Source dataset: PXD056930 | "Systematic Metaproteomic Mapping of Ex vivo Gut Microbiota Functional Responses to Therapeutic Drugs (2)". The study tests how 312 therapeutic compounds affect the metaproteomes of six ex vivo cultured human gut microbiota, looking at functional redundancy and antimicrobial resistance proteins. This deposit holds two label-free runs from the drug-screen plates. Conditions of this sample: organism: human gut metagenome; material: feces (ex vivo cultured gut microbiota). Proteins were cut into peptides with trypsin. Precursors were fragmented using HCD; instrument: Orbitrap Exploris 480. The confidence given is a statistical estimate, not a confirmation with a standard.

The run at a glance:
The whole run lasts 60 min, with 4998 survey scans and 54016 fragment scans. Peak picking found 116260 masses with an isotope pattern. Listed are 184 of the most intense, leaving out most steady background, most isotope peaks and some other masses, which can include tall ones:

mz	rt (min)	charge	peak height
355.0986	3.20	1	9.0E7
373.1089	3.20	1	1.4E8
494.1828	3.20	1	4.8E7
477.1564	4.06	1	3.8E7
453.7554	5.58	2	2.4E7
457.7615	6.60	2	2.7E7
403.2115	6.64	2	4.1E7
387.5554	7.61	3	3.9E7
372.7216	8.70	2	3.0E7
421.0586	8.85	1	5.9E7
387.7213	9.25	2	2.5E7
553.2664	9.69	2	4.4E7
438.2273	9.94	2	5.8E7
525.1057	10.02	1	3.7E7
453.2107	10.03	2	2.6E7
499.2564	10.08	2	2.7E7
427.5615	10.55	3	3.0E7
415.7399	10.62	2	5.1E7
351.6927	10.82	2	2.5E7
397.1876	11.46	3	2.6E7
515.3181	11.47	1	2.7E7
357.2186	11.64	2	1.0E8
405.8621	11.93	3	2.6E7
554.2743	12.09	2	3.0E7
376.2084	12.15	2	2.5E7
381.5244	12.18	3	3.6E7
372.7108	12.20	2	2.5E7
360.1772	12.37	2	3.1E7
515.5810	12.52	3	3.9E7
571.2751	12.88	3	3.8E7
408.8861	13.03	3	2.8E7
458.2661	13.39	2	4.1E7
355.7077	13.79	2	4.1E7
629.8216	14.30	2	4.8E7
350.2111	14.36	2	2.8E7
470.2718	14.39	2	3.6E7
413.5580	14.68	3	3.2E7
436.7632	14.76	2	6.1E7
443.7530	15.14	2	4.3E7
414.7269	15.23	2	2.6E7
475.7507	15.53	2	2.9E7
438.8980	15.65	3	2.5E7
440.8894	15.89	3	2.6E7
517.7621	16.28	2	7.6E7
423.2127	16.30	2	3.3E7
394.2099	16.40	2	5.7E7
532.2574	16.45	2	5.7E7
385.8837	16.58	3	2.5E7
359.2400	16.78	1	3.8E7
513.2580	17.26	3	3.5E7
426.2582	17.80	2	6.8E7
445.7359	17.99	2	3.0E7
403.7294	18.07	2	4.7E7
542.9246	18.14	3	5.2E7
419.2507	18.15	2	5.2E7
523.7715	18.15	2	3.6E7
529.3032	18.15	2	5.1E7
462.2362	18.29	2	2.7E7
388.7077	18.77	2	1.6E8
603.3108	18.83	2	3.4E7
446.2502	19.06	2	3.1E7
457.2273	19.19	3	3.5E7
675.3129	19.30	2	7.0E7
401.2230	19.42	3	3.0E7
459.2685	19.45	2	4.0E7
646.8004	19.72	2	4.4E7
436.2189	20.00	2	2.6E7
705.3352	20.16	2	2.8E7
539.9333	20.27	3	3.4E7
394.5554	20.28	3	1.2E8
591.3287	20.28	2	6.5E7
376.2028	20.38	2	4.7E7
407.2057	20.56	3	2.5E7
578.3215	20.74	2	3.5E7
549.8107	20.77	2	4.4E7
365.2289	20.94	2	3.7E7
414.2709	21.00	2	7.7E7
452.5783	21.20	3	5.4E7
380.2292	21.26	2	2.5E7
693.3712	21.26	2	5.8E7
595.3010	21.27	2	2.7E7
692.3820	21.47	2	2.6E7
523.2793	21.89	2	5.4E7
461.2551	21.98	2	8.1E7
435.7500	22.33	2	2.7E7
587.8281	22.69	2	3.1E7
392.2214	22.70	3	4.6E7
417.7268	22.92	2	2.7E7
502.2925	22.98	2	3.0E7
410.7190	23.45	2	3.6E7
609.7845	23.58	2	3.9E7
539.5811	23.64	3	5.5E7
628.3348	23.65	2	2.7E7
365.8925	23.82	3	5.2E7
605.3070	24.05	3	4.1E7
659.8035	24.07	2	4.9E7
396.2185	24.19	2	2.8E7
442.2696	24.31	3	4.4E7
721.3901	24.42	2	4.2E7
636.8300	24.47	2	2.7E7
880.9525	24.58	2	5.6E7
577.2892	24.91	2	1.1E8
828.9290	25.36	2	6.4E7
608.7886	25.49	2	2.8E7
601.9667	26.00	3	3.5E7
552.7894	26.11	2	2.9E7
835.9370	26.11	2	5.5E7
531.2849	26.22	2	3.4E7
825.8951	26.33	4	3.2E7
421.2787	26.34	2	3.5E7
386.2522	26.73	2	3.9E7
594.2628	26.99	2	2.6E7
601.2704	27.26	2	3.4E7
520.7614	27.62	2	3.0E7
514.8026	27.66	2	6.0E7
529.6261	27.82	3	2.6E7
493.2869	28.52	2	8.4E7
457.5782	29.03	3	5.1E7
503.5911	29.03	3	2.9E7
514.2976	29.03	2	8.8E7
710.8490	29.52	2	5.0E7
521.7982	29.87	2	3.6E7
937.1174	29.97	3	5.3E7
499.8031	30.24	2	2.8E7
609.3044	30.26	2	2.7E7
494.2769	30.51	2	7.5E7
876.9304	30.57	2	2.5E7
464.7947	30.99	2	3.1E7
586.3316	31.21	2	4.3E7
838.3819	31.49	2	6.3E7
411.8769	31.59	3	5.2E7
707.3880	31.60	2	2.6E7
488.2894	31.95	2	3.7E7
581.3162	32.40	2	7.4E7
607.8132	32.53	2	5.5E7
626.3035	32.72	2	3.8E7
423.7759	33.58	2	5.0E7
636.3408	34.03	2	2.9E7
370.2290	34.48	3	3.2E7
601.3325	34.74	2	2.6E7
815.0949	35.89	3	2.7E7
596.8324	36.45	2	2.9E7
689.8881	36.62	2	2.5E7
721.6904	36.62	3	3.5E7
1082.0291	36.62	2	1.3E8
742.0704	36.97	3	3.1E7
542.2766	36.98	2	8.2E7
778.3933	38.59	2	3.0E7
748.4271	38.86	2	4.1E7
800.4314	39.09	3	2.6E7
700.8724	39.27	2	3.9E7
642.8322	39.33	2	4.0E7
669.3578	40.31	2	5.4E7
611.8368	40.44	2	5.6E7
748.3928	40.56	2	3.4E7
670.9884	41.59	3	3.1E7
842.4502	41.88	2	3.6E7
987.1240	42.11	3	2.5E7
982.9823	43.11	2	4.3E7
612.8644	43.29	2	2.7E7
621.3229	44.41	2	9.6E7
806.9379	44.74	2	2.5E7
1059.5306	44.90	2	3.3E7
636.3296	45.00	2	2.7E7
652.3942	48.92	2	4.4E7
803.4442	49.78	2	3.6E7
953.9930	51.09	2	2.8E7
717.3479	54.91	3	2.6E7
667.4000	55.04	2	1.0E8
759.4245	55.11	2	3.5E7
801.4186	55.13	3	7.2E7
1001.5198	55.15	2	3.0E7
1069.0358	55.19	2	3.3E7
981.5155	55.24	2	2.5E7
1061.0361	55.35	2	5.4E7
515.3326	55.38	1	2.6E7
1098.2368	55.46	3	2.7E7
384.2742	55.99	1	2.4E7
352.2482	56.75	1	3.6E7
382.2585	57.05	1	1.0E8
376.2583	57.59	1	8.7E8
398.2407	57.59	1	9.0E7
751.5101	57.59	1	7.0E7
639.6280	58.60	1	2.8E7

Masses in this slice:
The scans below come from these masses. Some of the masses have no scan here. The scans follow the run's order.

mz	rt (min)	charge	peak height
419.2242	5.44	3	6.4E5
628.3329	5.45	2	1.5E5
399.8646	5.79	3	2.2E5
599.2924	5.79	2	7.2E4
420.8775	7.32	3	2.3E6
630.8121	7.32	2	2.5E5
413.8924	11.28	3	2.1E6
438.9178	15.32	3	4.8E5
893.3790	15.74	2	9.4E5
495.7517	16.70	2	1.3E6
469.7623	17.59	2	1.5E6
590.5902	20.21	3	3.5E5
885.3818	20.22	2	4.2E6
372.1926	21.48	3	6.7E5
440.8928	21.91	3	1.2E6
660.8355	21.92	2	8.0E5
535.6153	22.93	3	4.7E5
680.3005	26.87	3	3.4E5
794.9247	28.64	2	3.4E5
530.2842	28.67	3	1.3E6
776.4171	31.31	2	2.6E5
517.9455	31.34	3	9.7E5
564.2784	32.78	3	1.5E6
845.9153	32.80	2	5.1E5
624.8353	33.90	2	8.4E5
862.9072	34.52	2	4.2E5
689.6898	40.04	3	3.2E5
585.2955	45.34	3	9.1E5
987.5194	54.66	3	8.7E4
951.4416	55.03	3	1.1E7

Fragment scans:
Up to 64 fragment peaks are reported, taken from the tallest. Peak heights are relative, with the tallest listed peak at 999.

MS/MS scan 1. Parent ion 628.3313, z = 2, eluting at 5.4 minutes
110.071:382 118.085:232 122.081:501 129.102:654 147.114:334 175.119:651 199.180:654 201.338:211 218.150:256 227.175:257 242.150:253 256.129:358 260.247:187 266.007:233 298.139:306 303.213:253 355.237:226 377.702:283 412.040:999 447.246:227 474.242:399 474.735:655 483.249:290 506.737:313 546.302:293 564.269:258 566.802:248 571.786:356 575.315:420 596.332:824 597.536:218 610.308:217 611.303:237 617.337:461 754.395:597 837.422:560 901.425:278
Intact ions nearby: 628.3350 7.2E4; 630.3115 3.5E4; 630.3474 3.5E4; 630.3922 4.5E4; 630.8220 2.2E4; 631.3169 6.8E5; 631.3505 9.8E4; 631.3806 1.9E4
Peaks accounted for: 110.07 -> imm(H), 129.10 -> y1-H2O, 147.11 -> y1, 199.18 -> a2, 227.18 -> b2, 303.21 -> y2, 355.24 -> b3, 377.70 -> y6++, 506.74 -> y8-NH3++, 546.30 -> y4, 571.79 -> y9++, 596.33 -> prec-CH4SO++, 617.34 -> y5, 754.40 -> y6, 901.43 -> y7
Peptide candidates:
1. LLQM(+15.99)HANERK (secure, 99%)

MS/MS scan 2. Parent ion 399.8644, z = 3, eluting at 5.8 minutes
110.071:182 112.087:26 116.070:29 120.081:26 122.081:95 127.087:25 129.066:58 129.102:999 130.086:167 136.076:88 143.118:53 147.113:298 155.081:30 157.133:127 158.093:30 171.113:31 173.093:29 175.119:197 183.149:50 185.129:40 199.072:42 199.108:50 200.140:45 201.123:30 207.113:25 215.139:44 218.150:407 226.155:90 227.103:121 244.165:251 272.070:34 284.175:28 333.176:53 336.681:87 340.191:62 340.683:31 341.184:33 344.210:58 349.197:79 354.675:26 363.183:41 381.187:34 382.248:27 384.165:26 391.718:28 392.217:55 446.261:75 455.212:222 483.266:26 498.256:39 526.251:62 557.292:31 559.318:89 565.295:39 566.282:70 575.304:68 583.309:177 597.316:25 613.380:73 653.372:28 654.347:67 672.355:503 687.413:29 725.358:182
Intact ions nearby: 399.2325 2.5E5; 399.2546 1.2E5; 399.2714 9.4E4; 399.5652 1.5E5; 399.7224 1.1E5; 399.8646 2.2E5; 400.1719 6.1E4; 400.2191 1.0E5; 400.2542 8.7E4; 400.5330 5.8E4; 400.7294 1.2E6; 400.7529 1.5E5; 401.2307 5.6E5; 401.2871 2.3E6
Peaks accounted for: 110.07 -> imm(H), 129.10 -> y1-H2O, 130.09 -> y1-NH3, 147.11 -> y1, 272.07 -> b2-NH3, 284.18 -> y2, 354.68 -> y6-NH3++, 363.18 -> y6++, 384.17 -> b3-H2O, 455.21 -> b4-H2O, 483.27 -> y4, 526.25 -> b9++, 597.32 -> y5, 725.36 -> y6
Peptide candidates:
1. QC(+57.02)LAQNAQHK (probable, 95%)
Probable second peptide in the scan: KPELDAK (2+, m/z 400.73): 218.15 -> y2, 226.16 -> b2, 333.18 -> y3, 446.26 -> y4, 575.30 -> y5, 583.31 -> b5, 654.35 -> b6, 672.36 -> y6

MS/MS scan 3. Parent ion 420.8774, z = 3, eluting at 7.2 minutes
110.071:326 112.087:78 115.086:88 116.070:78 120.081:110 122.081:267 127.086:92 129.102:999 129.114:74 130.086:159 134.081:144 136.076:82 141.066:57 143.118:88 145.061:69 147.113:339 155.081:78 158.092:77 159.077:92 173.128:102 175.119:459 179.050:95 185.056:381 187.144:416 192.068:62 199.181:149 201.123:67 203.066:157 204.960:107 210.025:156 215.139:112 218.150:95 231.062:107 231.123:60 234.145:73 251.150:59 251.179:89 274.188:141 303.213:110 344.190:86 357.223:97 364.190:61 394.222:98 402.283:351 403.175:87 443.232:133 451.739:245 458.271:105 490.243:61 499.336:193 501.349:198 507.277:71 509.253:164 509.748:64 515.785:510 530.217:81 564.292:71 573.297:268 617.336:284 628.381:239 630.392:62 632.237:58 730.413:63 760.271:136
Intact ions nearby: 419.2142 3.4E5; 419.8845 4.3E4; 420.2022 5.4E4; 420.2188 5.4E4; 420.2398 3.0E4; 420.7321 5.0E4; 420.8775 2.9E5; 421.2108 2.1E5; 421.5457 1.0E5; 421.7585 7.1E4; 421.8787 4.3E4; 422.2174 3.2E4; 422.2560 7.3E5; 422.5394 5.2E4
Peaks accounted for: 112.09 -> imm(R-NH3), 129.10 -> y1-H2O, 129.11 -> imm(R), 130.09 -> y1-NH3, 147.11 -> y1, 203.07 -> a2, 231.06 -> b2, 251.18 -> y4++, 303.21 -> y2, 344.19 -> y8+++, 402.28 -> y3, 458.27 -> y7++, 501.35 -> y4, 515.79 -> y8++, 530.22 -> internal DREE, 564.29 -> y9-H2O++, 573.30 -> y9++, 630.39 -> y5, 760.27 -> b6
Peptide candidates:
1. DDDREEVVRK (secure, 99%)

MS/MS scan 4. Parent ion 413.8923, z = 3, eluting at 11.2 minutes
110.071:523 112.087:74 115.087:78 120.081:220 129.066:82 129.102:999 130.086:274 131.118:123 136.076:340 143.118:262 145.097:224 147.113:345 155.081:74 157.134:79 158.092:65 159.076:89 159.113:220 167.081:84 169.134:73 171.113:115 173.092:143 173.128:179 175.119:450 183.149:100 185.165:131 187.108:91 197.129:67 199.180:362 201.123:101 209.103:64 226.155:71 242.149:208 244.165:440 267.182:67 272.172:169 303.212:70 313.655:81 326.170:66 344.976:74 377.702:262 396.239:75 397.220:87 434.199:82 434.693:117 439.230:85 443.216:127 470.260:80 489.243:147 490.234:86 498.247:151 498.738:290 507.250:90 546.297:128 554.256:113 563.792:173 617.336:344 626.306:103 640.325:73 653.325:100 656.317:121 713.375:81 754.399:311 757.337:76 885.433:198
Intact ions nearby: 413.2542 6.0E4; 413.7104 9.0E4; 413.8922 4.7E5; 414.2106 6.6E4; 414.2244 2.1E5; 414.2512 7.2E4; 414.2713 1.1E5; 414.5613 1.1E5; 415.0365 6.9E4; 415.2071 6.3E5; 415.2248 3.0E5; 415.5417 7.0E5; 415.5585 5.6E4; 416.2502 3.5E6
Against scan 1, the neutral mass is about 15.99 Da lighter. The peaks in common include that scan's y1, y2, y4, y5, y6 and y6++. Shifted by that mass, divided by the ion's charge: scan 1's y7 to 885.43, y9++ to 563.79.
Peaks accounted for: 110.07 -> imm(H), 112.09 -> imm(R-NH3), 129.10 -> y1-H2O, 130.09 -> y1-NH3, 147.11 -> y1, 199.18 -> a2, 303.21 -> y2, 377.70 -> y6++, 443.22 -> y7++, 498.25 -> y8-H2O++, 498.74 -> y8-NH3++, 507.25 -> y8++, 546.30 -> y4, 563.79 -> y9++, 617.34 -> y5, 754.40 -> y6, 885.43 -> y7
Peptide candidates:
1. LLQMHANERK (secure, 99%)

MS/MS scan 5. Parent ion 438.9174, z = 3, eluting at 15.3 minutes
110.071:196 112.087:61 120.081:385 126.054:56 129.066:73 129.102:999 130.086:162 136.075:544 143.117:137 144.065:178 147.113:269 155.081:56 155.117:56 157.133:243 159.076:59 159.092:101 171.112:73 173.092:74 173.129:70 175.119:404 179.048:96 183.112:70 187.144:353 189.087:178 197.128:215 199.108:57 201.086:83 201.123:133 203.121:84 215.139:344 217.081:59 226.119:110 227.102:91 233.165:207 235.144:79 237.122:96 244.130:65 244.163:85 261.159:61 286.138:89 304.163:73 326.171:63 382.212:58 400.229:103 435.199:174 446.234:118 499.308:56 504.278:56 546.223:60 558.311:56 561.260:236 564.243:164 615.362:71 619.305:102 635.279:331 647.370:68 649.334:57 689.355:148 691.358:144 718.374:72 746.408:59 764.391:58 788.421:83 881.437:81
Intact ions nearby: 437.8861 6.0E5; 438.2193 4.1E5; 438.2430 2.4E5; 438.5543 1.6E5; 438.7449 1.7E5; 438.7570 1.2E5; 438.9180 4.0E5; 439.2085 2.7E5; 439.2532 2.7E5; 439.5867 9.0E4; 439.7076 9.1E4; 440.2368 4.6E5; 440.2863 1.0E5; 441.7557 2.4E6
Peaks accounted for: 112.09 -> imm(R-NH3), 175.12 -> y1, 199.11 -> b4-NH3++, 226.12 -> b2-H2O, 227.10 -> b2-NH3, 244.13 -> b2, 446.23 -> y4, 561.26 -> y5, 689.36 -> y6, 788.42 -> y7
Peptide candidates:
1. KDLGIVKDEAAR (probable, 90%)

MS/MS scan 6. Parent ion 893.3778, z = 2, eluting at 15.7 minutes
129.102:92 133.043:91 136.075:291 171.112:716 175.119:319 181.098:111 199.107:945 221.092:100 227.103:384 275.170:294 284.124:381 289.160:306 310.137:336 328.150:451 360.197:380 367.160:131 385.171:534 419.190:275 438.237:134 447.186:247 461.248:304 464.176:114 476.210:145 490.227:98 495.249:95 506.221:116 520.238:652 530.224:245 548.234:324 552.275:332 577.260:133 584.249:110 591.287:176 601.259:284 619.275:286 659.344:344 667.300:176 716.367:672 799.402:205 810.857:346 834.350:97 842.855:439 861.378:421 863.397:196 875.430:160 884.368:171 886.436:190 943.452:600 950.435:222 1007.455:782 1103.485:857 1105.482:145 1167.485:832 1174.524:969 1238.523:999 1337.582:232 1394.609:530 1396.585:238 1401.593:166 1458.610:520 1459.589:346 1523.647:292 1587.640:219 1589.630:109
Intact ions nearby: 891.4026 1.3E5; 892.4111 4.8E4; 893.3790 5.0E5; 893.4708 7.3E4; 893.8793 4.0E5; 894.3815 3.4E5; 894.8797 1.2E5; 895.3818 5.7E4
Peaks accounted for: 133.04 -> imm(C(cam)), 136.08 -> imm(Y), 171.11 -> a2, 175.12 -> y1, 181.10 -> b2-H2O, 199.11 -> b2, 221.09 -> internal GY, 227.10 -> internal PE, 284.12 -> internal PEG, 289.16 -> y2, 310.14 -> b3-H2O, 328.15 -> b3, 360.20 -> y3, 367.16 -> b4-H2O, 385.17 -> b4, 447.19 -> internal PEGY, 461.25 -> y4, 520.24 -> a5, 530.22 -> b5-H2O, 548.23 -> b5, 584.25 -> y11++, 601.26 -> b6-H2O, 619.28 -> b6, 659.34 -> y6, 716.37 -> y7, 799.40 -> y8-CH4SO, 810.86 -> y16-CH4SO++, 834.35 -> y16-NH3++, 842.86 -> y16++, 861.38 -> prec-CH4SO++, 863.40 -> y8, 884.37 -> prec-H2O++, 886.44 -> y9-CH4SO, 943.45 -> y10-CH4SO, 950.44 -> y9, 1007.46 -> y10, 1103.49 -> y11-CH4SO, 1167.49 -> y11, 1174.52 -> y12-CH4SO, 1238.52 -> y12, 1337.58 -> y13-CH4SO, 1394.61 -> y14-CH4SO, 1401.59 -> y13, 1458.61 -> y14, 1523.65 -> y15-CH4SO, 1587.64 -> y15
Peptide candidates:
1. TPEGYAC(+57.02)GSM(+15.99)GPTTANR (secure, 99%)

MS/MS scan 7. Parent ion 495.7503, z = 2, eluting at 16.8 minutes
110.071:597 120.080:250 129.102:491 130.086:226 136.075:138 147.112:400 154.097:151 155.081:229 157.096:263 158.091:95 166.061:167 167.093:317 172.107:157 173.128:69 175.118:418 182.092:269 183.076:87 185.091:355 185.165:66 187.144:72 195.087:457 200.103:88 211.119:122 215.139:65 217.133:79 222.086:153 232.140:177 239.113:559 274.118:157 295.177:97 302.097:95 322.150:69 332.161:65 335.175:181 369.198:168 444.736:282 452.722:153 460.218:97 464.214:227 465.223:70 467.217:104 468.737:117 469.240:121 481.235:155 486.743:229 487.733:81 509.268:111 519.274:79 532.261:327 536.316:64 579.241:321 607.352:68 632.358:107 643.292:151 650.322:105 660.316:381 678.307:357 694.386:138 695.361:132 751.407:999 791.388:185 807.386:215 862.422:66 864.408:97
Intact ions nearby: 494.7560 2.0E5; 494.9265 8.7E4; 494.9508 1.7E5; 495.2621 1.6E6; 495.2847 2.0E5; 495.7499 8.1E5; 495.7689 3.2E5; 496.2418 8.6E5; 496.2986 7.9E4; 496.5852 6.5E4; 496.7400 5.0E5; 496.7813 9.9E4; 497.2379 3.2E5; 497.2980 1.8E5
Peaks accounted for: 129.10 -> y1-H2O, 130.09 -> y1-NH3, 147.11 -> y1, 172.11 -> a2, 182.09 -> b2-H2O, 183.08 -> b2-NH3, 200.10 -> b2, 295.18 -> b3-H2O, 302.10 -> internal DEG, 335.18 -> y3, 464.21 -> y4, 486.74 -> prec-H2O++, 509.27 -> b5-H2O, 579.24 -> y5, 678.31 -> y6, 791.39 -> y7, 862.42 -> y8
Peptide candidates:
1. QAIVDEGMK (secure, 99%)

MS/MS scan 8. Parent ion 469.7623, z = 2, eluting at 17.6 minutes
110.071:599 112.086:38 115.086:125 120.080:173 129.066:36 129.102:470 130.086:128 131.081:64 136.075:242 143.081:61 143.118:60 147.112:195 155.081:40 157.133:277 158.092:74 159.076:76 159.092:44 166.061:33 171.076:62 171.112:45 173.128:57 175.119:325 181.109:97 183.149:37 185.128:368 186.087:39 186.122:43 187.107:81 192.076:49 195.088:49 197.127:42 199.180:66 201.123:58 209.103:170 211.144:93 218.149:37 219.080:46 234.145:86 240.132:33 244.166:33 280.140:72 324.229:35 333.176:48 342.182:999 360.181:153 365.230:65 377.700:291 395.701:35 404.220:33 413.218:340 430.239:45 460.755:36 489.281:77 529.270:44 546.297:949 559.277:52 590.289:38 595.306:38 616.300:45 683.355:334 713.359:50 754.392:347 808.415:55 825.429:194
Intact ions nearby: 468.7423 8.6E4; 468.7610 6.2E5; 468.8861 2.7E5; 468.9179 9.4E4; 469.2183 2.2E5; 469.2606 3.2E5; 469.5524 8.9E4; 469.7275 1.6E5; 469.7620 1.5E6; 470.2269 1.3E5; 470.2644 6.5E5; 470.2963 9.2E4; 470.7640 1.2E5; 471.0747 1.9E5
Peaks accounted for: none made
Peptide candidates: unassigned

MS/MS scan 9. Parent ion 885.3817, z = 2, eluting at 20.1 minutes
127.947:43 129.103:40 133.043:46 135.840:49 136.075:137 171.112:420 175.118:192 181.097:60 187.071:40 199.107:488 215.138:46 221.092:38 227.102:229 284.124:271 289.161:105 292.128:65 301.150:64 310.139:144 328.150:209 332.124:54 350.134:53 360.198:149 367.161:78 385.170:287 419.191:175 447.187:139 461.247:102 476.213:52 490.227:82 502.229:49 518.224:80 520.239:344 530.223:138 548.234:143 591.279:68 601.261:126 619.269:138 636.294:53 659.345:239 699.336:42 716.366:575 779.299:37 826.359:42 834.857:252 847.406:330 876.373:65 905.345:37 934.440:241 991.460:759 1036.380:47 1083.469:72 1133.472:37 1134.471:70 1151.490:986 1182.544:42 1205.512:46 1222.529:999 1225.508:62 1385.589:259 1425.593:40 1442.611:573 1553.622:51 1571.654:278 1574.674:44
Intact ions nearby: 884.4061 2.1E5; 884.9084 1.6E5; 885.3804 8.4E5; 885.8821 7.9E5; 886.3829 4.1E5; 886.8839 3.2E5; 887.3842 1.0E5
Relative to scan 6, this peptide measures about 15.99 Da lighter. Shared peaks include that scan's b5, b6, y1, y2, y3, y4, y6 and y7. Moved by the same mass: scan 6's y8 to 847.41, y9 to 934.44, y10 to 991.46, y11 to 1151.49, y12 to 1222.53.
Peaks accounted for: 133.04 -> imm(C(cam)), 136.08 -> imm(Y), 171.11 -> a2, 175.12 -> y1, 181.10 -> b2-H2O, 187.07 -> internal EG, 199.11 -> b2, 221.09 -> internal GY, 227.10 -> internal PE, 284.12 -> internal PEG, 289.16 -> y2, 292.13 -> internal GYA, 310.14 -> b3-H2O, 328.15 -> b3, 332.12 -> internal EGY-H2O, 350.13 -> internal EGY, 360.20 -> y3, 367.16 -> b4-H2O, 385.17 -> b4, 447.19 -> internal PEGY, 461.25 -> y4, 518.22 -> internal PEGYA, 520.24 -> a5, 530.22 -> b5-H2O, 548.23 -> b5, 591.28 -> a6, 601.26 -> b6-H2O, 619.27 -> b6, 659.35 -> y6, 699.34 -> y7-NH3, 716.37 -> y7, 779.30 -> b7, 834.86 -> y16++, 847.41 -> y8, 876.37 -> prec-H2O++, 905.35 -> b9-H2O, 934.44 -> y9, 991.46 -> y10, 1036.38 -> b10-H2O, 1133.47 -> y11-H2O, 1134.47 -> y11-NH3, 1151.49 -> y11, 1222.53 -> y12, 1385.59 -> y13, 1425.59 -> y14-NH3, 1442.61 -> y14, 1571.65 -> y15
Peptide candidates:
1. TPEGYAC(+57.02)GSMGPTTANR (secure, 99%)

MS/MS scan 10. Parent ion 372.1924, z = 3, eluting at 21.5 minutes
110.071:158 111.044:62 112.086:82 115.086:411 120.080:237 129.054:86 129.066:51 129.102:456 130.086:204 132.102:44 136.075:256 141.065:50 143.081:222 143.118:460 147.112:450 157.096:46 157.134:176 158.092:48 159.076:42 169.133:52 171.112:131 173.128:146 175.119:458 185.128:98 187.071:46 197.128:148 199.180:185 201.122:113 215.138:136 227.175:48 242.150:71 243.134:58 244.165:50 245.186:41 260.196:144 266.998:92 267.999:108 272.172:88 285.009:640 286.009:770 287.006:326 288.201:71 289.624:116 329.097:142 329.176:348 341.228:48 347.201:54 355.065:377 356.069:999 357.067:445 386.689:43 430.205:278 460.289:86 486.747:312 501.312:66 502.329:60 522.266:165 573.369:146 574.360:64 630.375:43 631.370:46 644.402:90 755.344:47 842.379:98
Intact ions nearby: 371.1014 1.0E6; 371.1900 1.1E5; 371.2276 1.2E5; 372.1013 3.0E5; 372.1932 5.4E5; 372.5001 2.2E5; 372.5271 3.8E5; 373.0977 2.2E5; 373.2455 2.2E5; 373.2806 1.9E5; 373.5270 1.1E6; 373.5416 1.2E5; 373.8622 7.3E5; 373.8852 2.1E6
Peaks accounted for: 112.09 -> imm(R-NH3), 115.09 -> a2, 136.08 -> imm(Y), 143.08 -> b2, 158.09 -> y1-NH3, 175.12 -> y1, 329.18 -> y4++, 386.69 -> y5++, 430.21 -> y6++, 486.75 -> y7++, 522.27 -> y8++, 755.34 -> y5-NH3, 842.38 -> y6-NH3
Peptide candidates:
1. AALSDYYRR (secure, 98%)

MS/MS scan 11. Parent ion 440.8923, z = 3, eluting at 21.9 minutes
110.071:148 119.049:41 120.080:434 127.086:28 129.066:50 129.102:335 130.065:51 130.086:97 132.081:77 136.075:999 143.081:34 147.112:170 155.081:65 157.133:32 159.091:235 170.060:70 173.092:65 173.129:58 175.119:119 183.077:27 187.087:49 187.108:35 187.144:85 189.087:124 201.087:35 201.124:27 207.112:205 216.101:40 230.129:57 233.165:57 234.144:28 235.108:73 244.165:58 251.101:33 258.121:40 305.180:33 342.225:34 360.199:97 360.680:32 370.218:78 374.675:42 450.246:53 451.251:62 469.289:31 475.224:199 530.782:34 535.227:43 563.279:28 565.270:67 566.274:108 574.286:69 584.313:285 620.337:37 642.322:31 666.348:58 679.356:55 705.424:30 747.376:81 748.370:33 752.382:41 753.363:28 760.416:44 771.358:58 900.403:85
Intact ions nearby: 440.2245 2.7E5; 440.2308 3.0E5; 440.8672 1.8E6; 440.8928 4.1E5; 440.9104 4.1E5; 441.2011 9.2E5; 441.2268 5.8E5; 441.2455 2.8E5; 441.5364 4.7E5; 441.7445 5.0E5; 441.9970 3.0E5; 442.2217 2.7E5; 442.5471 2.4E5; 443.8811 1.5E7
Peaks accounted for: 136.08 -> imm(Y), 175.12 -> y1, 342.23 -> a4, 360.20 -> y3, 370.22 -> b4, 469.29 -> b5, 475.22 -> y4, 565.27 -> b11-NH3++, 584.31 -> b6, 747.38 -> b7
Peptide candidates:
1. RGGVVDYVDANR (secure, 99%)
Probable second peptide in the scan: YAWEEAEHASK (3+, m/z 440.87): 147.11 -> y1, 234.14 -> y2, 235.11 -> b2, 305.18 -> y3, 642.32 -> y6, 771.36 -> y7, 900.40 -> y8

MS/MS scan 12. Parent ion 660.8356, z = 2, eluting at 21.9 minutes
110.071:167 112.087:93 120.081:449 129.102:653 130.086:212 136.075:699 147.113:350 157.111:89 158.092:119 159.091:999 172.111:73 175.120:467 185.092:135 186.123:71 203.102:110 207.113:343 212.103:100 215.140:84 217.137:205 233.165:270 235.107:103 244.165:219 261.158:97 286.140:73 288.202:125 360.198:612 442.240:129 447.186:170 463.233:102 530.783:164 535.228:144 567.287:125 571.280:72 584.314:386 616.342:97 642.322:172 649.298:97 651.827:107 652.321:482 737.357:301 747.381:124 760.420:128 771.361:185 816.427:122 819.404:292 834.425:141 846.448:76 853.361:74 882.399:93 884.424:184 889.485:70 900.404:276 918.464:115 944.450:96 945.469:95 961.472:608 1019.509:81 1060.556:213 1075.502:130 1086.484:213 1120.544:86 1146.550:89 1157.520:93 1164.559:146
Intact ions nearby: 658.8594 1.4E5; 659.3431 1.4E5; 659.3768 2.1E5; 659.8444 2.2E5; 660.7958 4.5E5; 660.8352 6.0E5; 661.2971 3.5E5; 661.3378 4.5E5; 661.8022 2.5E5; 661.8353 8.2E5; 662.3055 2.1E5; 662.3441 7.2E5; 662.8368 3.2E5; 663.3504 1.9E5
Same neutral mass as scan 11, in a different charge state and at about the same time. Recurring here: that scan's b6, b7, y1 and y3.
Peaks accounted for: 112.09 -> imm(R-NH3), 136.08 -> imm(Y), 158.09 -> y1-NH3, 175.12 -> y1, 286.14 -> internal VDA, 360.20 -> y3, 567.29 -> b6-NH3, 584.31 -> b6, 651.83 -> prec-H2O++, 652.32 -> prec-NH3++, 737.36 -> y6, 747.38 -> b7, 846.45 -> b8, 944.45 -> b9-NH3, 961.47 -> b9, 1146.55 -> b11, 1164.56 -> y11
Peptide candidates:
1. RGGVVDYVDANR (secure, 99%)
Probable second peptide in the scan: YAWEEAEHASK (2+, m/z 660.80): 147.11 -> y1, 235.11 -> b2, 442.24 -> y4, 571.28 -> y5, 642.32 -> y6, 771.36 -> y7, 900.40 -> y8, 1086.48 -> y9, 1157.52 -> y10

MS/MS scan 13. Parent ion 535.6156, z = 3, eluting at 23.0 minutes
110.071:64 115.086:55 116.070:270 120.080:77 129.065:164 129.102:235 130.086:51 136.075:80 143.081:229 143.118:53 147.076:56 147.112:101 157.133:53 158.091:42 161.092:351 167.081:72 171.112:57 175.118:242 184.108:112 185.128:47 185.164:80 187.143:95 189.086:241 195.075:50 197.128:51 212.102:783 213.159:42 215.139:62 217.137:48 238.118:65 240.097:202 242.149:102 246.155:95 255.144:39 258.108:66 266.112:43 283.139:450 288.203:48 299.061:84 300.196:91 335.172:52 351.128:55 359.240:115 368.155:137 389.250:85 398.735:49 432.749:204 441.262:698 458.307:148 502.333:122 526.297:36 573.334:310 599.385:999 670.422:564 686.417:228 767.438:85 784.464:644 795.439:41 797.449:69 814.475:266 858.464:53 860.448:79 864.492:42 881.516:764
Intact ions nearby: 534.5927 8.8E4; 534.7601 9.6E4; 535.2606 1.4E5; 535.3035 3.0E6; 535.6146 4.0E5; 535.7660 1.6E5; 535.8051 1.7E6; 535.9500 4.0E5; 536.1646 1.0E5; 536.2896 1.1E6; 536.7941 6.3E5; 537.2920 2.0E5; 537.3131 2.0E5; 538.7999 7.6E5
Peaks accounted for: 129.10 -> y1-H2O, 130.09 -> y1-NH3, 147.11 -> y1, 187.14 -> a2, 197.13 -> b2-H2O, 215.14 -> b2, 860.45 -> y8
Peptide candidates:
1. ITLNM(+15.99)GVGEAVNDKK (uncertain, 60%)
Probable second peptide in the scan: STPNAPLTIR (2+, m/z 535.30): 175.12 -> y1, 189.09 -> b2, 288.20 -> y2, 389.25 -> y3, 502.33 -> y4, 599.39 -> y5, 670.42 -> y6, 784.46 -> y7, 881.52 -> y8

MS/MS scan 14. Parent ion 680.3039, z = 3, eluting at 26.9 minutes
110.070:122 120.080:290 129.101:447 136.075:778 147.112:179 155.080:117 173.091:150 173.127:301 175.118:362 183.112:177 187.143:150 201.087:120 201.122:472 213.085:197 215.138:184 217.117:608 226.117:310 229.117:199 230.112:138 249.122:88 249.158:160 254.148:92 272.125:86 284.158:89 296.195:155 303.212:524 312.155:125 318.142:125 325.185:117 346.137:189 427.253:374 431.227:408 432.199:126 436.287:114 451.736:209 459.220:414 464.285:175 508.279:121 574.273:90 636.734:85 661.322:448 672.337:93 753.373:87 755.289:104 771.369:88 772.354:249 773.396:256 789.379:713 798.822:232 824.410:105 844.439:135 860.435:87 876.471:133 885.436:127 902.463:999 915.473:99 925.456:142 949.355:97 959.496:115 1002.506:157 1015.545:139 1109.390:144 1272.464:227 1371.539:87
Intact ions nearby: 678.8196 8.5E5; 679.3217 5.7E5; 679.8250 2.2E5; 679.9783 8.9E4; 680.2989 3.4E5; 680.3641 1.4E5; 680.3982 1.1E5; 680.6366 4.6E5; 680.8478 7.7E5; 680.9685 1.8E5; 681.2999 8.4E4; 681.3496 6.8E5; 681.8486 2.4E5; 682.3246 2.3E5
Peaks accounted for: 110.07 -> imm(H), 136.08 -> imm(Y), 173.13 -> a2, 175.12 -> y1, 183.11 -> b2-H2O, 201.12 -> b2, 296.20 -> b3-H2O, 325.19 -> internal PQV, 432.20 -> y3, 636.73 -> y9++, 755.29 -> y5, 798.82 -> y12++, 1109.39 -> y8, 1272.46 -> y9, 1371.54 -> y10
Peptide candidates:
1. VTIEPQVYC(+57.02)GHC(+57.02)YPC(+57.02)R (secure, 99%)

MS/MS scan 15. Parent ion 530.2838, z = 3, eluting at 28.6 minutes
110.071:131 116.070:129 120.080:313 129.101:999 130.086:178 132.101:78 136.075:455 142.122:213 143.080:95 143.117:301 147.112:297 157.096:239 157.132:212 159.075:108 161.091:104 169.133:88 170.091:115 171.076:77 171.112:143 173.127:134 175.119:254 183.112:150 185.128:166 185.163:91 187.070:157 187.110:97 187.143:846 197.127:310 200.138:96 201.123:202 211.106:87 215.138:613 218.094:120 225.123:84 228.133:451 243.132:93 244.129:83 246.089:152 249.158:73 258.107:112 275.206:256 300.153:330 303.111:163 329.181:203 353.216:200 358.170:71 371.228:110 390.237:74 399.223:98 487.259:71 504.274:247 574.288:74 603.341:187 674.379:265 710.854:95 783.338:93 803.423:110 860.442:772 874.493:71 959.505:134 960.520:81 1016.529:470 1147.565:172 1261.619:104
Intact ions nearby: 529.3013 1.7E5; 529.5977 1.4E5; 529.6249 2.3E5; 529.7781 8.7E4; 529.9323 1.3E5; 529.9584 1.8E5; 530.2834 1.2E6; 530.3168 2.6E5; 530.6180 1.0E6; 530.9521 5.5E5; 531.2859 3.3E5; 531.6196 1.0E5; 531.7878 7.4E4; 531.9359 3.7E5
Peaks accounted for: 129.10 -> y1-H2O, 130.09 -> y1-NH3, 143.12 -> internal AV-CO, 147.11 -> y1, 157.10 -> internal GV, 159.08 -> internal GE-CO, 171.11 -> internal AV, 187.07 -> internal GE, 187.14 -> a2, 197.13 -> b2-H2O, 200.14 -> internal LN-CO, 215.14 -> b2, 218.09 -> internal NM-CO, 228.13 -> internal LN, 244.13 -> y4-NH3++, 246.09 -> internal NM, 258.11 -> internal GEA, 275.21 -> y2, 300.15 -> internal EAV, 303.11 -> internal NMG, 329.18 -> y6-NH3++, 358.17 -> internal NDK, 390.24 -> y3, 504.27 -> y4, 574.29 -> y11++, 603.34 -> y5, 674.38 -> y6, 803.42 -> y7, 860.44 -> y8, 959.51 -> y9, 1016.53 -> y10, 1147.57 -> y11, 1261.62 -> y12
Peptide candidates:
1. ITLNMGVGEAVNDKK (secure, 99%)

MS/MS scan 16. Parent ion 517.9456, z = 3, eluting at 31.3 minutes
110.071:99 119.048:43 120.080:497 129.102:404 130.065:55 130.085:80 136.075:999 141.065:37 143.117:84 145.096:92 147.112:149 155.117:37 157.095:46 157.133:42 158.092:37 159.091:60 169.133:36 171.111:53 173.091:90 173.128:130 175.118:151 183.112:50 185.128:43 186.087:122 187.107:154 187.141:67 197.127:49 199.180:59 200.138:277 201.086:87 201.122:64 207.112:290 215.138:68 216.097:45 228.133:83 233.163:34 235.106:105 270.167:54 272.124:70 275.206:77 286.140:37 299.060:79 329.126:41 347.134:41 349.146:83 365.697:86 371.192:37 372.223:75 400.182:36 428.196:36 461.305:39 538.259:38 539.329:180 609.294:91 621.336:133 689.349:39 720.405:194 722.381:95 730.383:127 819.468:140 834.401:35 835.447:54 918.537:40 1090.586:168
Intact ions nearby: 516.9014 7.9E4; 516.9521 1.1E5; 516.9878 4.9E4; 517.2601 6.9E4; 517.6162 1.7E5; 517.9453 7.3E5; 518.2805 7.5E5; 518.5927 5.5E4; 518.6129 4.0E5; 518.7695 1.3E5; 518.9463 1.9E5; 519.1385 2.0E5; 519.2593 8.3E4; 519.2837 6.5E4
Peaks accounted for: 129.10 -> y1-H2O, 130.09 -> y1-NH3, 136.08 -> imm(Y), 147.11 -> y1, 207.11 -> a2, 235.11 -> b2, 272.12 -> internal GDV, 275.21 -> y2, 286.14 -> internal IGD, 329.13 -> internal VC(+57.02)S-H2O, 347.13 -> internal VC(+57.02)S, 349.15 -> b3, 371.19 -> internal GDVV, 400.18 -> internal NIGD, 461.31 -> y4, 621.34 -> y5, 720.41 -> y6, 819.47 -> y7, 918.54 -> y8, 1090.59 -> y10
Peptide candidates:
1. YANIGDVVVC(+57.02)SVKK (secure, 99%)

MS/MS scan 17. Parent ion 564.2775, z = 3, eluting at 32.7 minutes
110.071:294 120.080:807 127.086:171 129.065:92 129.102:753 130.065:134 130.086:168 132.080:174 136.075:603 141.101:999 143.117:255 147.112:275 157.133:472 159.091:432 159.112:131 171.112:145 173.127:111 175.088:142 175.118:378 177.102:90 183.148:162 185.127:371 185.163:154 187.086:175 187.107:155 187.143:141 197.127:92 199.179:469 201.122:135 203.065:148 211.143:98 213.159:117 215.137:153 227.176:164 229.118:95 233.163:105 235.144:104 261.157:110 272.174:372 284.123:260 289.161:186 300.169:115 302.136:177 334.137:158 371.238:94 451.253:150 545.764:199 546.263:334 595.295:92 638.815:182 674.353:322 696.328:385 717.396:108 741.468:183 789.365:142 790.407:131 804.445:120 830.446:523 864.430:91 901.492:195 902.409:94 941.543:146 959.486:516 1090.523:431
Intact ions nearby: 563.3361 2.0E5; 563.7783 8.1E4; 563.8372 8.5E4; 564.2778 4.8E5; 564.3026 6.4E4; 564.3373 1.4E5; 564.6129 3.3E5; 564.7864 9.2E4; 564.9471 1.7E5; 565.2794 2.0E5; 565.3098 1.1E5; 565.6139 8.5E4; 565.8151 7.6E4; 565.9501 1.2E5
Peaks accounted for: 159.09 -> imm(W), 175.12 -> y1, 272.17 -> a2, 289.16 -> y2, 300.17 -> b2, 545.76 -> y9++, 546.26 -> y4, 595.30 -> y10++, 638.82 -> y11++, 674.35 -> y5, 696.33 -> y12++, 789.37 -> y13++, 830.45 -> y7, 959.49 -> y8, 1090.52 -> y9
Peptide candidates:
1. LWDSVMEGVKQENR (secure, 99%)

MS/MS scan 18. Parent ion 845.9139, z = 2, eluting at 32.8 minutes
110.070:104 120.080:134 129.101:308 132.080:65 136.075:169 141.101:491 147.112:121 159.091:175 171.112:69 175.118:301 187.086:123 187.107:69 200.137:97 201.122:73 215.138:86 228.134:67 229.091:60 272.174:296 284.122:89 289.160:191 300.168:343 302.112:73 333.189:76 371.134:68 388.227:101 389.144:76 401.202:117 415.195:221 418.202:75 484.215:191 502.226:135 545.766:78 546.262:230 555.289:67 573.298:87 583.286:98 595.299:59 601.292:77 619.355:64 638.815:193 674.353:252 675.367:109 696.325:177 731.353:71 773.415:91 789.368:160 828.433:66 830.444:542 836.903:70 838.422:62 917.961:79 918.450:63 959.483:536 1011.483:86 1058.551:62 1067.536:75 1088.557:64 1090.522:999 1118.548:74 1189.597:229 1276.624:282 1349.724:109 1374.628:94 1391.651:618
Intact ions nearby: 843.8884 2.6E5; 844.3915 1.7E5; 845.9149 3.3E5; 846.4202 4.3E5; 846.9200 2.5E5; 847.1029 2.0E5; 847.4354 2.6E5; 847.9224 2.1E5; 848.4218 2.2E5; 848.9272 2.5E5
Same neutral mass as scan 17, in a different charge state and at about the same time. The peaks in common include scan 17's y7, y8, y9, y9++, y10++, y11++, y12++ and y13++.
Peaks accounted for: 159.09 -> imm(W), 175.12 -> y1, 187.11 -> internal SV, 272.17 -> a2, 289.16 -> y2, 300.17 -> b2, 302.11 -> internal WD, 371.13 -> internal WDS-H2O, 389.14 -> internal WDS, 415.20 -> b3, 418.20 -> y3, 484.22 -> b4-H2O, 502.23 -> b4, 545.77 -> y9++, 546.26 -> y4, 573.30 -> a5, 583.29 -> b5-H2O, 595.30 -> y10++, 601.29 -> b5, 638.82 -> y11++, 674.35 -> y5, 696.33 -> y12++, 773.42 -> y6, 789.37 -> y13++, 830.44 -> y7, 836.90 -> prec-H2O++, 959.48 -> y8, 1090.52 -> y9, 1189.60 -> y10, 1276.62 -> y11, 1374.63 -> y12-NH3, 1391.65 -> y12
Peptide candidates:
1. LWDSVMEGVKQENR (secure, 99%)

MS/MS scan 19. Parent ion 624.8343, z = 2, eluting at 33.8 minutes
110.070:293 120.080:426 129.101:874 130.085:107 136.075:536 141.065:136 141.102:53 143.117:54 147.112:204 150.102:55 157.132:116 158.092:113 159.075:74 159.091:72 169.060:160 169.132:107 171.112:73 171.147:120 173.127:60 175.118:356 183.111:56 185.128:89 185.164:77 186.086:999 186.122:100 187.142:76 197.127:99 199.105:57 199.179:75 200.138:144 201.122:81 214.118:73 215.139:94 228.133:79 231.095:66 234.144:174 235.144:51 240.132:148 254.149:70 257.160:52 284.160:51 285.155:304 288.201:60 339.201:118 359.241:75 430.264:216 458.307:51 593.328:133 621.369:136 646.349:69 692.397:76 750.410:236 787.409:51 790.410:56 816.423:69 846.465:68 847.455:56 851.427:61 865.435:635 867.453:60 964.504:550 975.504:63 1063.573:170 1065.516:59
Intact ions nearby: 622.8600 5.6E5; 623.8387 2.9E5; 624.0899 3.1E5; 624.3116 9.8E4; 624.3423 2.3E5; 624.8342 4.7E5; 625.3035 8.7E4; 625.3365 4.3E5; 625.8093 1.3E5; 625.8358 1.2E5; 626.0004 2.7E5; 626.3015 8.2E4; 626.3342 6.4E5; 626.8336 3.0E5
Peaks accounted for: 136.08 -> imm(Y), 143.12 -> internal VA-CO, 157.13 -> internal AI-CO, 158.09 -> a2, 169.06 -> b2-NH3, 171.11 -> internal VA, 175.12 -> y1, 185.13 -> internal AI, 186.09 -> b2, 186.12 -> internal NV-CO, 214.12 -> internal NV, 257.16 -> a3, 285.16 -> b3, 288.20 -> y2, 359.24 -> y3, 458.31 -> y4, 621.37 -> y5, 750.41 -> y6, 865.44 -> y7, 964.50 -> y8, 1063.57 -> y9
Peptide candidates:
1. ANVVDEYVAIR (secure, 99%)

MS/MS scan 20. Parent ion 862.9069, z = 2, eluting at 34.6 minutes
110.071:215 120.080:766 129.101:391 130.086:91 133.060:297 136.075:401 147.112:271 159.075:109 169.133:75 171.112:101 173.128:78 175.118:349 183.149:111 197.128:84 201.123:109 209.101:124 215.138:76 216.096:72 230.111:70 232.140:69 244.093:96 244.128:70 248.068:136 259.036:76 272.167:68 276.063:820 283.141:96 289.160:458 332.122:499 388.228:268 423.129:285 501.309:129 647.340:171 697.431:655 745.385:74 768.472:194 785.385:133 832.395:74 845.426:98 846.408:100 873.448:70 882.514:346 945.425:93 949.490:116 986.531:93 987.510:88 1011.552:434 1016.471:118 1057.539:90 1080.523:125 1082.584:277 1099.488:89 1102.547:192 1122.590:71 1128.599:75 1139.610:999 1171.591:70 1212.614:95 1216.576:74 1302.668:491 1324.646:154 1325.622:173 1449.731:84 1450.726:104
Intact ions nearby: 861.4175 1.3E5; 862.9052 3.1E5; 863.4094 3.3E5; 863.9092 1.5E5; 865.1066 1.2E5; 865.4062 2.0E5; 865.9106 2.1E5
Peaks accounted for: 120.08 -> imm(F), 136.08 -> imm(Y), 169.13 -> internal PV-CO, 175.12 -> y1, 197.13 -> internal PV, 216.10 -> internal EN-CO, 232.14 -> y2, 244.09 -> internal EN, 248.07 -> a2, 276.06 -> b2, 289.16 -> y3, 388.23 -> y4, 423.13 -> b3, 501.31 -> y5, 697.43 -> y7, 768.47 -> y8, 882.51 -> y9, 1011.55 -> y10, 1082.58 -> y11, 1122.59 -> y12-NH3, 1139.61 -> y12, 1302.67 -> y13, 1449.73 -> y14, 1450.73 -> y14 isotope
Peptide candidates:
1. DC(+57.02)FYGAENAPVIVGGR (secure, 99%)

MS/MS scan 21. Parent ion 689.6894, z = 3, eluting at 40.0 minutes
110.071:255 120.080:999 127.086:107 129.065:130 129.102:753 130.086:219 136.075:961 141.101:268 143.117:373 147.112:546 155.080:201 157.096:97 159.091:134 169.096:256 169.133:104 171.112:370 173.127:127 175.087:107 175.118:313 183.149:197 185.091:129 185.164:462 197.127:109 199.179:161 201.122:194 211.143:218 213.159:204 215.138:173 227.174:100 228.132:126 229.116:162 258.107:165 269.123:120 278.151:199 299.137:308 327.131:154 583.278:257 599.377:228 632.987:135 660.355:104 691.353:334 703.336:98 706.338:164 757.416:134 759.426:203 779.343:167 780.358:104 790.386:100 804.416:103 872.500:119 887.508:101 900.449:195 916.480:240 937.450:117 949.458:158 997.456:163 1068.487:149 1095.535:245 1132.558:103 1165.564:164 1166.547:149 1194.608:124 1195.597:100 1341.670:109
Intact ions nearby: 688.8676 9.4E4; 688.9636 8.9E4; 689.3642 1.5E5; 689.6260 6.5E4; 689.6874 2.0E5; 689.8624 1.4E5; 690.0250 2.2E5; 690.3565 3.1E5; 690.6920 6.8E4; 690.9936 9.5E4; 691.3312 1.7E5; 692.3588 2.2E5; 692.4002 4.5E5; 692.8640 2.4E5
Peaks accounted for: 120.08 -> imm(F), 129.10 -> y1-H2O, 130.09 -> y1-NH3, 143.12 -> a2, 147.11 -> y1, 171.11 -> b2, 269.12 -> internal PGN, 278.15 -> y2, 632.99 -> y17+++, 779.34 -> y6-NH3, 900.45 -> y16++, 1095.54 -> y9, 1194.61 -> y10, 1341.67 -> y11
Peptide candidates:
1. VAPGNSSIFVGNKEFEIMK (probable, 90%)

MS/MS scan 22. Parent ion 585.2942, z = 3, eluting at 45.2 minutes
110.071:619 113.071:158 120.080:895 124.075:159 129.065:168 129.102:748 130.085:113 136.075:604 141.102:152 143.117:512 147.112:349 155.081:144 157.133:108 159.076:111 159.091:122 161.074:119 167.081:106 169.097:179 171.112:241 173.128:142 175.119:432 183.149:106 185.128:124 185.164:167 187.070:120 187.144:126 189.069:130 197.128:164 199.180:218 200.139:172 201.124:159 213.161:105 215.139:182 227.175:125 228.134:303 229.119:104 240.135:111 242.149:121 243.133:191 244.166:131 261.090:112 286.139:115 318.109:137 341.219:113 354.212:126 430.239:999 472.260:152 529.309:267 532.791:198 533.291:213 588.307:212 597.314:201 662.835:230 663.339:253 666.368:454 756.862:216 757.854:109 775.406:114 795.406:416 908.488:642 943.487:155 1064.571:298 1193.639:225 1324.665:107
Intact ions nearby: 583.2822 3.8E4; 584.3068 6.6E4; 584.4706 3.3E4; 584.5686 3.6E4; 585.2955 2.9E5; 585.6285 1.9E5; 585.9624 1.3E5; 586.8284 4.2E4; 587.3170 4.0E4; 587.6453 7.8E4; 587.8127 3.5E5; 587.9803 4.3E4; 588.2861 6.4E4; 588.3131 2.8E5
Peaks accounted for: 110.07 -> imm(H), 129.07 -> b2, 175.12 -> y1, 228.13 -> internal GLG, 242.15 -> b3, 286.14 -> internal EGV, 318.11 -> internal MEG, 430.24 -> y4, 529.31 -> y5, 532.79 -> y10++, 533.29 -> y10++ isotope, 588.31 -> y11-H2O++, 597.31 -> y11++, 666.37 -> y6, 756.86 -> y14++, 795.41 -> y7, 908.49 -> y8, 1064.57 -> y10, 1193.64 -> y11, 1324.67 -> y12
Peptide candidates:
1. AGLGMMEGVLEHVPSAR (secure, 99%)

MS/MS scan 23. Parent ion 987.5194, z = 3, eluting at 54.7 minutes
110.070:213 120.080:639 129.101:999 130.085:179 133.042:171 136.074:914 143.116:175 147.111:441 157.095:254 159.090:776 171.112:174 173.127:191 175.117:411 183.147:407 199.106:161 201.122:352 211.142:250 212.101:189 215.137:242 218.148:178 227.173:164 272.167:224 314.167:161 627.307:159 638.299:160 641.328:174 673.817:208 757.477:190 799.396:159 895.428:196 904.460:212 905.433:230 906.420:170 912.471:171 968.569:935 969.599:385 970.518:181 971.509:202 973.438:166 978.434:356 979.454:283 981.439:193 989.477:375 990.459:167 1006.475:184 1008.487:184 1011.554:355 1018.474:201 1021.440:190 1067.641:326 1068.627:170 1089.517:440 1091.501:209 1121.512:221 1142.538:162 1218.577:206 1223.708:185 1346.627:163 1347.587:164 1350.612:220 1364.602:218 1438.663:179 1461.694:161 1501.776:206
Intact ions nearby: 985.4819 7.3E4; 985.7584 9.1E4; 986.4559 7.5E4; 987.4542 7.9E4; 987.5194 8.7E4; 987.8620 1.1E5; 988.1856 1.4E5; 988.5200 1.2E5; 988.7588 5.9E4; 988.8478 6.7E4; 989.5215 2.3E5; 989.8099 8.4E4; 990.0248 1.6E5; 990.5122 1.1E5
Peaks accounted for: 129.10 -> y1-H2O, 130.09 -> y1-NH3, 136.07 -> imm(Y), 147.11 -> y1, 159.09 -> imm(W), 173.13 -> y3++, 201.12 -> b2, 215.14 -> y4-NH3++, 638.30 -> b12++, 673.82 -> b13++, 757.48 -> y7, 968.57 -> y9, 1018.47 -> b10, 1067.64 -> y10, 1089.52 -> b11, 1142.54 -> b22-NH3++, 1346.63 -> b13
Peptide candidates:
1. VTDKM(+15.99)DAAGLAWAIYDGVVPNPTITVVK (probable, 90%)

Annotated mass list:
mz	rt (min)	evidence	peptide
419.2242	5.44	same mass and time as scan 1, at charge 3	LLQM(+15.99)HANERK
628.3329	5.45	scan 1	LLQM(+15.99)HANERK
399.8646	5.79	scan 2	QC(+57.02)LAQNAQHK
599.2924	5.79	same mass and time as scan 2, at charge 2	QC(+57.02)LAQNAQHK
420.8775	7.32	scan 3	DDDREEVVRK
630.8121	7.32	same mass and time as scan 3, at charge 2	DDDREEVVRK
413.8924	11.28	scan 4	LLQMHANERK
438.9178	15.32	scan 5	KDLGIVKDEAAR
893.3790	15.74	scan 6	TPEGYAC(+57.02)GSM(+15.99)GPTTANR
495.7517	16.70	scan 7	QAIVDEGMK
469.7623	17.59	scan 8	not assigned
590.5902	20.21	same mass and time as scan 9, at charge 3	TPEGYAC(+57.02)GSMGPTTANR
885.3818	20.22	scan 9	TPEGYAC(+57.02)GSMGPTTANR
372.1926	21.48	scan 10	AALSDYYRR
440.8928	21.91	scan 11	RGGVVDYVDANR
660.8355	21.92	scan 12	RGGVVDYVDANR
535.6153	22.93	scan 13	ITLNM(+15.99)GVGEAVNDKK (uncertain)
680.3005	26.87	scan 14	VTIEPQVYC(+57.02)GHC(+57.02)YPC(+57.02)R
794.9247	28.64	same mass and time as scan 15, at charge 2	ITLNMGVGEAVNDKK
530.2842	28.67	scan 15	ITLNMGVGEAVNDKK
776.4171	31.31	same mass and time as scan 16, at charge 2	YANIGDVVVC(+57.02)SVKK
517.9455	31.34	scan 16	YANIGDVVVC(+57.02)SVKK
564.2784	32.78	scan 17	LWDSVMEGVKQENR
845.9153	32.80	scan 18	LWDSVMEGVKQENR
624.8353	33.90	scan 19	ANVVDEYVAIR
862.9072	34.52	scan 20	DC(+57.02)FYGAENAPVIVGGR
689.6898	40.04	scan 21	VAPGNSSIFVGNKEFEIMK
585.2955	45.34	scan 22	AGLGMMEGVLEHVPSAR
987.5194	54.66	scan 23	VTDKM(+15.99)DAAGLAWAIYDGVVPNPTITVVK
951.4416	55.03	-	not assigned